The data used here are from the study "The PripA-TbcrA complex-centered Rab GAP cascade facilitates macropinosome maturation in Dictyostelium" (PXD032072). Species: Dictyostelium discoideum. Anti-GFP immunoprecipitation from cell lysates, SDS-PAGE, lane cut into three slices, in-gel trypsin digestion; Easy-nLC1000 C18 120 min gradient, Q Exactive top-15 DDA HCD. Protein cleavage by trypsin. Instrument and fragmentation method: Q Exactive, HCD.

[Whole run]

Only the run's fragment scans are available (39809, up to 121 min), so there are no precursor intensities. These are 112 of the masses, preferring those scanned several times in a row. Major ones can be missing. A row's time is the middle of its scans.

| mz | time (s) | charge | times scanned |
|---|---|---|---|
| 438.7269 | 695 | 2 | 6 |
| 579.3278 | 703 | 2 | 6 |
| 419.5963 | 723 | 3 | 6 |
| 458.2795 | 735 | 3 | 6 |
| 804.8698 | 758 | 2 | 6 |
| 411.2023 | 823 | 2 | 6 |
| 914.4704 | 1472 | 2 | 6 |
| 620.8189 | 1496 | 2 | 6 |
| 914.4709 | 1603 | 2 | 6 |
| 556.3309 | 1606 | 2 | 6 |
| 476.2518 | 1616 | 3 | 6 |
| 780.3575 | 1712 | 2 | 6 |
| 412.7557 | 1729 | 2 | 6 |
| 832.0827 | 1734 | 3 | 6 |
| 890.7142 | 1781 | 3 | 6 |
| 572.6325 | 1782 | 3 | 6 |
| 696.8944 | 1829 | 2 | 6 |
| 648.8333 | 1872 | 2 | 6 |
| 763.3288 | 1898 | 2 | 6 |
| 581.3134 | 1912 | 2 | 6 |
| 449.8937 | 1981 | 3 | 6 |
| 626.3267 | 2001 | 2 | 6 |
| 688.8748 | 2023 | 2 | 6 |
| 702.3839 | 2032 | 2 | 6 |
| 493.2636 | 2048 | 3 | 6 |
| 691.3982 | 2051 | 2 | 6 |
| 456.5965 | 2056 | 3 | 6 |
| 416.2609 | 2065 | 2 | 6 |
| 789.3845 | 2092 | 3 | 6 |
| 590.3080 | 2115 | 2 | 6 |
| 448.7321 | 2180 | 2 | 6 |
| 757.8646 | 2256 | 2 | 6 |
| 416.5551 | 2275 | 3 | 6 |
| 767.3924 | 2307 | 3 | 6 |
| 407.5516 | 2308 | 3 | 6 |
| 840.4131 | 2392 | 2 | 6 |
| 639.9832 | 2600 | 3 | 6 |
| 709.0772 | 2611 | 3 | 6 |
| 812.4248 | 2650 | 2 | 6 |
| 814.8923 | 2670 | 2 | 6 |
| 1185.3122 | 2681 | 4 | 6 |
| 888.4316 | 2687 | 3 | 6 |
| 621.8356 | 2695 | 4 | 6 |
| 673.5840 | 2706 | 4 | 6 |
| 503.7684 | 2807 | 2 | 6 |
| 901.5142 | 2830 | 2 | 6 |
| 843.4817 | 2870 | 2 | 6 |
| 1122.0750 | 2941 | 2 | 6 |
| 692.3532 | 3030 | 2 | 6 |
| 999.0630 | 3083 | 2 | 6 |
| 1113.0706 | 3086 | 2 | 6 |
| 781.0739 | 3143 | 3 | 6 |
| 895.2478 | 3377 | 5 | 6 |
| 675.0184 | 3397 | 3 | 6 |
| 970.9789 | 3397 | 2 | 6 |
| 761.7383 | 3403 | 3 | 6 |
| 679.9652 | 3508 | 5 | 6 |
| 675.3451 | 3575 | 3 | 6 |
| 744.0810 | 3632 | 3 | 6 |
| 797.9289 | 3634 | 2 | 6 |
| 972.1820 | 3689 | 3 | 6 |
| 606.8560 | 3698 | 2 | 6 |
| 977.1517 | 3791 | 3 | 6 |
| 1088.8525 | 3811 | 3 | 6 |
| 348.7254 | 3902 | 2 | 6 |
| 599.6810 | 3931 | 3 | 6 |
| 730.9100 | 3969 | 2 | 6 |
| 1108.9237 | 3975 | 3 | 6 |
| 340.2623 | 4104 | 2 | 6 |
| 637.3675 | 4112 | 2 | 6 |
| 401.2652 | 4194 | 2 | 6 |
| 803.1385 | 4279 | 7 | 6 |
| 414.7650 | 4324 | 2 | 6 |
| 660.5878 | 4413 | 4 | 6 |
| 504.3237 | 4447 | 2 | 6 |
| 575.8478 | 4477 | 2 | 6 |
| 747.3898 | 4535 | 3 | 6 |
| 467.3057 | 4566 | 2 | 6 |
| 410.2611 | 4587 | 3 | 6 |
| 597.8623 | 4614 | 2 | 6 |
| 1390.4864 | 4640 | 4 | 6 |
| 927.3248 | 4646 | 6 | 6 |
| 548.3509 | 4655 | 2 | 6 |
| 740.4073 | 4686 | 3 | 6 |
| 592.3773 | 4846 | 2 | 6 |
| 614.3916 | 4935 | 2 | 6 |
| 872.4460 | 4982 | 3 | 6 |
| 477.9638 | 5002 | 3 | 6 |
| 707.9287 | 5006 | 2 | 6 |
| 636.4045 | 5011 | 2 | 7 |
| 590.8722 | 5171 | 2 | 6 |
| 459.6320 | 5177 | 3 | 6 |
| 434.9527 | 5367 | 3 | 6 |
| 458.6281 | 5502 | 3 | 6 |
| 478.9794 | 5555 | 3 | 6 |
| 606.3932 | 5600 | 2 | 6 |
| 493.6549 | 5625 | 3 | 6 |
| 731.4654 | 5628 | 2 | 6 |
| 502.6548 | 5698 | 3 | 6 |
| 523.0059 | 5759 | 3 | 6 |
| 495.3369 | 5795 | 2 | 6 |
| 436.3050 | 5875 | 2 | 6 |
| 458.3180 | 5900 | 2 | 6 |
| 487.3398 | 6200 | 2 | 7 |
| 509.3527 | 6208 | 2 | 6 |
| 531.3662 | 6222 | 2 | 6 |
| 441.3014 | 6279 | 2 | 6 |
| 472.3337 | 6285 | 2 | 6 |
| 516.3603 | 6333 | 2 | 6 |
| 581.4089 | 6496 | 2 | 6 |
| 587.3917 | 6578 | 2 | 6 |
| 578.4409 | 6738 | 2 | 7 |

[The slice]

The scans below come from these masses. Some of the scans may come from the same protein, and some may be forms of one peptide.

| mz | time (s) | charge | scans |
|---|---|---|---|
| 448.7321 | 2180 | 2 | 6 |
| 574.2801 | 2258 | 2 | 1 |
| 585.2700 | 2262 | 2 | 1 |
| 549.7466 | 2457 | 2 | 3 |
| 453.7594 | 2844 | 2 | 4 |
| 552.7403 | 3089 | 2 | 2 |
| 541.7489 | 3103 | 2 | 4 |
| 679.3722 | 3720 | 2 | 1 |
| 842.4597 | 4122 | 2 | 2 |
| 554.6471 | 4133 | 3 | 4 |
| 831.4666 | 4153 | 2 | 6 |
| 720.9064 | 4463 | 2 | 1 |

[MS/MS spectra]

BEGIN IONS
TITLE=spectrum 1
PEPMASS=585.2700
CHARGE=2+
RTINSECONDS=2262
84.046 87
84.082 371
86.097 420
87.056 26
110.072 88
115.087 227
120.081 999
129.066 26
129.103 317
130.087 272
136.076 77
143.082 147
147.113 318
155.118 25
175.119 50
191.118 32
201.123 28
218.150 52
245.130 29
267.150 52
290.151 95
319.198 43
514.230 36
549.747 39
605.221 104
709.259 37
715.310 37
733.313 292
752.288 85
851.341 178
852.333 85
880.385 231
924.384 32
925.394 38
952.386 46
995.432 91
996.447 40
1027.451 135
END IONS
Best match: AAFFGGYDTAK + a sodium ion in place of a proton (+21.982 Da) (site open) (0.90)
From: Mitochondrial substrate carrier family protein ancA (ancA, O97470)
Explained peaks: 84.082 [immonium K-NH3], 115.087 [a2], 120.081 [immonium F], 129.103 [y1-H2O], 130.087 [y1-NH3], 136.076 [immonium Y], 143.082 [b2], 147.113 [y1], 201.123 [y2-NH3], 218.150 [y2], 290.151 [b3], 319.198 [y3], 514.230 [y9 2+], 549.747 [y10 2+], 715.310 [y7-H2O], 733.313 [y7], 851.341 [b8], 880.385 [y8], 924.384 [a9], 952.386 [b9], 1027.451 [y9]

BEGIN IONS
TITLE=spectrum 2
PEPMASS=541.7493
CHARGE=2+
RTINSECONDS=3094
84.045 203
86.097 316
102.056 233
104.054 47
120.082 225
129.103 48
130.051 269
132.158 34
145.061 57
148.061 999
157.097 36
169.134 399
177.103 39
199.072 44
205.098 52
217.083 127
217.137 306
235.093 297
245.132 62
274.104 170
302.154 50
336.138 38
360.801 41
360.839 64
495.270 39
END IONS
Best match: LMGFEGGVGSE (0.90)
From: Mitochondrial substrate carrier family protein ancA (ancA, O97470)
Explained peaks: 84.045 [immonium E-H2O], 86.097 [immonium L/I], 102.056 [immonium E], 104.054 [immonium M], 120.082 [immonium F], 129.103 [GV-CO internal], 130.051 [y1-H2O], 145.061 [GS internal], 148.061 [y1], 157.097 [GV internal], 177.103 [GF-CO internal], 205.098 [GF internal], 217.083 [y2-H2O], 217.137 [a2], 235.093 [y2], 245.132 [b2], 274.104 [y3-H2O], 302.154 [b3], 336.138 [MGF internal]

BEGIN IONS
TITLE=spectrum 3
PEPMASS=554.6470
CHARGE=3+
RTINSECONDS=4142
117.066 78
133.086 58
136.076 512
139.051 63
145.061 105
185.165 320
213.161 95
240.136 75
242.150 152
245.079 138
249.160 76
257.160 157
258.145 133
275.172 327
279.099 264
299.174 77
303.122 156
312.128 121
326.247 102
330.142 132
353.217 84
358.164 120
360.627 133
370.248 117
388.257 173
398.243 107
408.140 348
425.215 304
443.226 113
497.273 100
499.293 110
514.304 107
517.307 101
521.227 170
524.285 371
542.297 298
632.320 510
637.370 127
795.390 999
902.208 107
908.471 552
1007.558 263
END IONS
Best match: GSGGALVLVIYDEIQK (0.99)
From: Mitochondrial substrate carrier family protein ancA (ancA, O97470)
Explained peaks: 117.066 [a2], 136.076 [immonium Y], 145.061 [b2], 185.165 [LV-CO internal], 213.161 [LV internal], 242.150 [IQ internal], 245.079 [DE internal], 257.160 [y2-H2O], 258.145 [y2-NH3], 275.172 [y2], 279.099 [YD internal], 299.174 [GGAL internal], 312.128 [b5-H2O], 326.247 [LVL internal], 330.142 [b5], 358.164 [DEI internal], 370.248 [y3-H2O], 388.257 [y3], 408.140 [YDE internal], 425.215 [b6-H2O], 443.226 [b6], 499.293 [y4-H2O], 517.307 [y4], 521.227 [IYDE internal], 524.285 [b7-H2O], 542.297 [b7], 632.320 [y5], 637.370 [b8-H2O], 795.390 [y6], 908.471 [y7], 1007.558 [y8]

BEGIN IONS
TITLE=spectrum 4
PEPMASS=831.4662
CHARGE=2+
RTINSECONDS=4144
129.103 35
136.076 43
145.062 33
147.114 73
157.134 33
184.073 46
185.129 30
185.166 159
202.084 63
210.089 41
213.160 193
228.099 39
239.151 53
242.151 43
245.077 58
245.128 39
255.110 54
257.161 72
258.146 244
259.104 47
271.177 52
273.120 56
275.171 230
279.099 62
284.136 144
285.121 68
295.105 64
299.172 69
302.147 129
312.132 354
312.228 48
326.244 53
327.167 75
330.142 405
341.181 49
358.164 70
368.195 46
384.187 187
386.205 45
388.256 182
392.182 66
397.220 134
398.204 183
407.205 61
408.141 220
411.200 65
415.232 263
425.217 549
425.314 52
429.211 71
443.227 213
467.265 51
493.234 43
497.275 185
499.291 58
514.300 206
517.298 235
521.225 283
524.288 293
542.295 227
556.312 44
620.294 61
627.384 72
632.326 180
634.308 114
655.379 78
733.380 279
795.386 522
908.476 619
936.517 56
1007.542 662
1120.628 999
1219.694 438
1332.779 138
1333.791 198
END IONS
Same neutral mass as scan 3, in a different charge state and at about the same time. Shared peaks include that scan's b7, y2, y3, y4, y5, y6, y7 and y8.
Best match: GSGGALVLVIYDEIQK (0.99)
From: Mitochondrial substrate carrier family protein ancA (ancA, O97470)
Explained peaks: 129.103 [y1-H2O], 136.076 [immonium Y], 145.062 [b2], 147.114 [y1], 157.134 [AL-CO internal], 184.073 [b3-H2O], 185.129 [AL internal], 185.166 [LV-CO internal], 202.084 [b3], 213.160 [LV internal], 242.151 [IQ internal], 245.077 [DE internal], 257.161 [y2-H2O], 258.146 [y2-NH3], 259.104 [b4], 273.120 [SGGA internal], 275.171 [y2], 279.099 [YD internal], 299.172 [GGAL internal], 302.147 [a5], 312.132 [b5-H2O], 312.228 [VLV internal], 326.244 [LVL internal], 330.142 [b5], 358.164 [DEI internal], 388.256 [y3], 392.182 [IYD internal], 408.141 [YDE internal], 415.232 [a6], 425.217 [b6-H2O], 425.314 [LVLV internal], 443.227 [b6], 499.291 [y4-H2O], 514.300 [a7], 517.298 [y4], 521.225 [IYDE internal], 524.288 [b7-H2O], 542.295 [b7], 627.384 [a8], 632.326 [y5], 655.379 [b8], 795.386 [y6], 908.476 [y7], 1007.542 [y8], 1120.628 [y9], 1219.694 [y10], 1332.779 [y11], 1333.791 [y11 iso1]

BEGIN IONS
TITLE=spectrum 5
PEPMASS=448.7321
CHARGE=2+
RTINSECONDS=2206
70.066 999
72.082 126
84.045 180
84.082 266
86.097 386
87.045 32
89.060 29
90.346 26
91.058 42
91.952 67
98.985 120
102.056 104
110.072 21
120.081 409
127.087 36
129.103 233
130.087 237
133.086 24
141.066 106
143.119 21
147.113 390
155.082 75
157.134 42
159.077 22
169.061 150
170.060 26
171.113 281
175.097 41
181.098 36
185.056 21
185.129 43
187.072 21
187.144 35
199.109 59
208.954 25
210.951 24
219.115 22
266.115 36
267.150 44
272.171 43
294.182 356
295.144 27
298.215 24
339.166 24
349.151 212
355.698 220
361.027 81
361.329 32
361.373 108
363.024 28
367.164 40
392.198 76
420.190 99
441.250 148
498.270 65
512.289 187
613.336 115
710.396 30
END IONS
Best match: EGPTAFFK (0.99)
From: Mitochondrial substrate carrier family protein ancA (ancA, O97470)
Explained peaks: 70.066 [immonium P], 84.045 [immonium E-H2O], 84.082 [immonium K-NH3], 102.056 [a1], 120.081 [immonium F], 127.087 [GP-CO internal], 129.103 [y1-H2O], 130.087 [y1-NH3], 147.113 [y1], 155.082 [GP internal], 159.077 [a2], 169.061 [b2-H2O], 171.113 [PT-CO internal], 181.098 [PT-H2O internal], 187.072 [b2], 199.109 [PT internal], 219.115 [AF internal], 266.115 [b3-H2O], 267.150 [FF-CO internal], 294.182 [y2], 295.144 [FF internal], 355.698 [y6 2+], 367.164 [b4-H2O], 441.250 [y3], 512.289 [y4], 613.336 [y5], 710.396 [y6]

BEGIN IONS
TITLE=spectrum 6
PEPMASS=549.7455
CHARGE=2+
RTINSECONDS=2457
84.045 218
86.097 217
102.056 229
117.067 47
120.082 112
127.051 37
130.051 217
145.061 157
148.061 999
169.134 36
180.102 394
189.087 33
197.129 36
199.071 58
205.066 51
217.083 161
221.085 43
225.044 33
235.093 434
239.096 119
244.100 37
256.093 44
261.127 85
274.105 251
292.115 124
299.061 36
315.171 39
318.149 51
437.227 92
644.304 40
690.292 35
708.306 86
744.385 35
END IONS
Against scan 2, the neutral mass is about 15.99 Da heavier. Recurring here: scan 2's y1 and y2. Moved by the same mass: scan 2's b2 to 261.127, b3 to 318.149.
Best match: LM(ox)GFEGGVGSE (0.99)
From: Mitochondrial substrate carrier family protein ancA (ancA, O97470)
Explained peaks: 84.045 [immonium E-H2O], 86.097 [immonium L/I], 102.056 [immonium E], 117.067 [GS-CO internal], 120.082 [immonium F], 127.051 [GS-H2O internal], 130.051 [y1-H2O], 145.061 [GS internal], 148.061 [y1], 197.129 [b2-CH4SO], 205.066 [M(ox)G internal], 217.083 [y2-H2O], 235.093 [y2], 261.127 [b2], 274.105 [y3-H2O], 292.115 [y3], 318.149 [b3], 644.304 [b7-CH4SO], 690.292 [b7-H2O], 708.306 [b7]

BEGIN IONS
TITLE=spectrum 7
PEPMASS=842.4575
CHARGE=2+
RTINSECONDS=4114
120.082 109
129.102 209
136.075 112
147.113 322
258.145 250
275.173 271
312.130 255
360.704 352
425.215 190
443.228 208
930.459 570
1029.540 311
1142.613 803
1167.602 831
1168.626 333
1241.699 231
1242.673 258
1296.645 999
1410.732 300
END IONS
Compared with scan 3, this peptide measures about 21.98 Da heavier. Shared peaks include that scan's b6 and y2. Shifted by that mass: that scan's y7 to 930.459, y8 to 1029.540.
Best match: GSGGALVLVIYDEIQK and a sodium ion in place of a proton (+21.982 Da), position not fixed by the fragments (0.90)
From: Mitochondrial substrate carrier family protein ancA (ancA, O97470)
Explained peaks: 129.102 [y1-H2O], 136.075 [immonium Y], 147.113 [y1], 258.145 [y2-NH3], 275.173 [y2], 312.130 [b5-H2O], 425.215 [b6-H2O], 443.228 [b6], 930.459 [y7], 1029.540 [y8], 1142.613 [y9], 1167.602 [b12], 1241.699 [y10], 1296.645 [b13]

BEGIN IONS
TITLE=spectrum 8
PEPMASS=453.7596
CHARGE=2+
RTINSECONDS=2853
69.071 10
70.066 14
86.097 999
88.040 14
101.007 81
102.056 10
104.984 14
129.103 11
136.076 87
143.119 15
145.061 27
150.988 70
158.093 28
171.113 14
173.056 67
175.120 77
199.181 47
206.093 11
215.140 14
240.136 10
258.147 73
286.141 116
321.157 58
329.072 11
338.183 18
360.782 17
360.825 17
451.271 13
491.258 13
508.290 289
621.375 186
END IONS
Best match: DGLIGLYR (0.99)
From: Mitochondrial substrate carrier family protein ancA (ancA, O97470)
Explained peaks: 86.097 [immonium L/I], 88.040 [a1], 136.076 [immonium Y], 143.119 [GL-CO internal], 145.061 [a2], 158.093 [y1-NH3], 171.113 [GL internal], 173.056 [b2], 175.120 [y1], 258.147 [a3], 286.141 [b3], 321.157 [y2-NH3], 338.183 [y2], 451.271 [y3], 491.258 [y4-NH3], 508.290 [y4], 621.375 [y5]

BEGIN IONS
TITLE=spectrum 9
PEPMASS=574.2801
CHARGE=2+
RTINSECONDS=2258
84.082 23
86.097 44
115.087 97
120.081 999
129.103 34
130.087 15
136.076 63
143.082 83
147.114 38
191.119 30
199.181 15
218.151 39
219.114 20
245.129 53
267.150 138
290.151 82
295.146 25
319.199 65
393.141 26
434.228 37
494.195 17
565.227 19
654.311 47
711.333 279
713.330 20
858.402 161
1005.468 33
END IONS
Relative to scan 1, this peptide measures about 21.98 Da lighter. The peaks in common include scan 1's b2, b3, y1, y2 and y3. Shifted by that mass: scan 1's y7 to 711.333, y8 to 858.402, y9 to 1005.468.
Best match: AAFFGGYDTAK (0.99)
From: Mitochondrial substrate carrier family protein ancA (ancA, O97470)
Explained peaks: 84.082 [immonium K-NH3], 115.087 [a2], 120.081 [immonium F], 129.103 [y1-H2O], 130.087 [y1-NH3], 136.076 [immonium Y], 143.082 [b2], 147.114 [y1], 191.119 [AF-CO internal], 218.151 [y2], 219.114 [AF internal], 267.150 [FF-CO internal], 290.151 [b3], 295.146 [FF internal], 319.199 [y3], 393.141 [GGYD internal], 434.228 [y4], 654.311 [y6], 711.333 [y7], 858.402 [y8], 1005.468 [y9]

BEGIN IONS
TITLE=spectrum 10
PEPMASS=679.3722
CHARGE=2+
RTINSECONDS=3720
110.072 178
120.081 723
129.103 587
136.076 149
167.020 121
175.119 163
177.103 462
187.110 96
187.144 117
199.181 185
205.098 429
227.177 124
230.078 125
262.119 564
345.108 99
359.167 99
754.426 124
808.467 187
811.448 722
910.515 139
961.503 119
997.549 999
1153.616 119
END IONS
Best match: GFGVSVGGIFVYR (0.99)
From: Mitochondrial substrate carrier family protein ancA (ancA, O97470)
Explained peaks: 120.081 [immonium F], 136.076 [immonium Y], 175.119 [y1], 177.103 [a2], 187.110 [VS internal], 205.098 [b2], 262.119 [b3], 754.426 [y6], 811.448 [y7], 910.515 [y8], 997.549 [y9]

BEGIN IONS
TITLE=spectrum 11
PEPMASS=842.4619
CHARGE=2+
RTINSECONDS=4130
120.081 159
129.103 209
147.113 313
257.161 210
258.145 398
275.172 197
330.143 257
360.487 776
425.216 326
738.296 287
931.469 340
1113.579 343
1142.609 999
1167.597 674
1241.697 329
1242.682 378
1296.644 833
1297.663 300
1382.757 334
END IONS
Best match: GSGGALVLVIYDEIQK with a sodium ion in place of a proton (+21.982 Da); the site is not settled (0.40)
From: Mitochondrial substrate carrier family protein ancA (ancA, O97470), if the peptide is right
Explained peaks: 129.103 [y1-H2O], 147.113 [y1], 257.161 [y2-H2O], 258.145 [y2-NH3], 275.172 [y2], 330.143 [b5], 425.216 [b6-H2O], 1142.609 [y9], 1167.597 [b12], 1241.697 [y10], 1296.644 [b13]

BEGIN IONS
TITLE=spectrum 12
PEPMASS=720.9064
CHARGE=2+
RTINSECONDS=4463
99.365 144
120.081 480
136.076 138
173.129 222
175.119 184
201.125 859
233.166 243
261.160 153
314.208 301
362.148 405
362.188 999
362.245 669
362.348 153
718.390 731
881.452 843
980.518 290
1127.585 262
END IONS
Best match: SLLFVYPLDFAR (0.99)
From: Mitochondrial substrate carrier family protein ancA (ancA, O97470)
Explained peaks: 120.081 [immonium F], 136.076 [immonium Y], 173.129 [a2], 175.119 [y1], 201.125 [b2], 233.166 [LF-CO internal], 261.160 [LF internal], 314.208 [b3], 718.390 [y6], 881.452 [y7], 980.518 [y8], 1127.585 [y9]

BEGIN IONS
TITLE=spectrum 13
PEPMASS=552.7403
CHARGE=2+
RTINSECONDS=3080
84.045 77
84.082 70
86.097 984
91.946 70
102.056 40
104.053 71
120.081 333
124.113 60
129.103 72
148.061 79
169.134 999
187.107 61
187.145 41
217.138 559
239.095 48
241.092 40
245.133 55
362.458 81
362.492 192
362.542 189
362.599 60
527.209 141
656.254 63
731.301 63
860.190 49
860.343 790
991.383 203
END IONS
Best match: LMGFEGGVGSE with a sodium ion in place of a proton (+21.982 Da) (unlocalised) (0.40)
From: Mitochondrial substrate carrier family protein ancA (ancA, O97470), if the peptide is right
Explained peaks: 84.045 [immonium E-H2O], 86.097 [immonium L/I], 102.056 [immonium E], 104.053 [immonium M], 120.081 [immonium F], 217.138 [a2], 245.133 [b2], 527.209 [y6], 656.254 [y7], 860.343 [y9], 991.383 [y10]

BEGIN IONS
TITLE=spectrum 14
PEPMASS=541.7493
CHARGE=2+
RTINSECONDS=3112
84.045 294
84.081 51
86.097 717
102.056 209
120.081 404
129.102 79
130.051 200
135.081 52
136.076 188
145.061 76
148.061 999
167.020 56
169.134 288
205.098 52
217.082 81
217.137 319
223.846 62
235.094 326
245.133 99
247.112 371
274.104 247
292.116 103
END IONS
Same precursor as scan 2 and at about the same time. Shared peaks include that scan's b2, y1 and y2.
Best match: LMGFEGGVGSE (0.90)
From: Mitochondrial substrate carrier family protein ancA (ancA, O97470)
Explained peaks: 84.045 [immonium E-H2O], 86.097 [immonium L/I], 102.056 [immonium E], 120.081 [immonium F], 130.051 [y1-H2O], 145.061 [GS internal], 148.061 [y1], 205.098 [GF internal], 217.082 [y2-H2O], 217.137 [a2], 235.094 [y2], 245.133 [b2], 274.104 [y3-H2O], 292.116 [y3]

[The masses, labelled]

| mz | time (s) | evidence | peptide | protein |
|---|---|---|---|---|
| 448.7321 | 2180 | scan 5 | EGPTAFFK | ancA |
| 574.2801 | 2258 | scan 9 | AAFFGGYDTAK | ancA |
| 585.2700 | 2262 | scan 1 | AAFFGGYDTAK, carrying a sodium ion in place of a proton (+21.982 Da) at an undetermined site | ancA |
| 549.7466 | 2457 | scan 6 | LM(ox)GFEGGVGSE | ancA |
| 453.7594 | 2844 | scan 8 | DGLIGLYR | ancA |
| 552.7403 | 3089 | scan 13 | LMGFEGGVGSE, carrying a sodium ion in place of a proton (+21.982 Da) at an undetermined site (only a guess) | ancA, if the peptide is right |
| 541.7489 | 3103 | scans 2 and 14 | LMGFEGGVGSE | ancA |
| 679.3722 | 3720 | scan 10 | GFGVSVGGIFVYR | ancA |
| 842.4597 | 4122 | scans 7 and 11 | GSGGALVLVIYDEIQK with a sodium ion in place of a proton (+21.982 Da); the site is not settled | ancA |
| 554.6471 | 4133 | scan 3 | GSGGALVLVIYDEIQK | ancA |
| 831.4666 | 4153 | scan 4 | GSGGALVLVIYDEIQK | ancA |
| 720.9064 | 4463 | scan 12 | SLLFVYPLDFAR | ancA |

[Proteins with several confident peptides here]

- Scans 1, 2, 3, 4, 5, 6, 7, 8, 9, 10, 12 and 14: 7 peptides of Mitochondrial substrate carrier family protein ancA (ancA, O97470). These scans cover residues 130-141, 170-201, 267-274 and 283-309 of its 309 residues. Scans 11 and 13 may belong here too.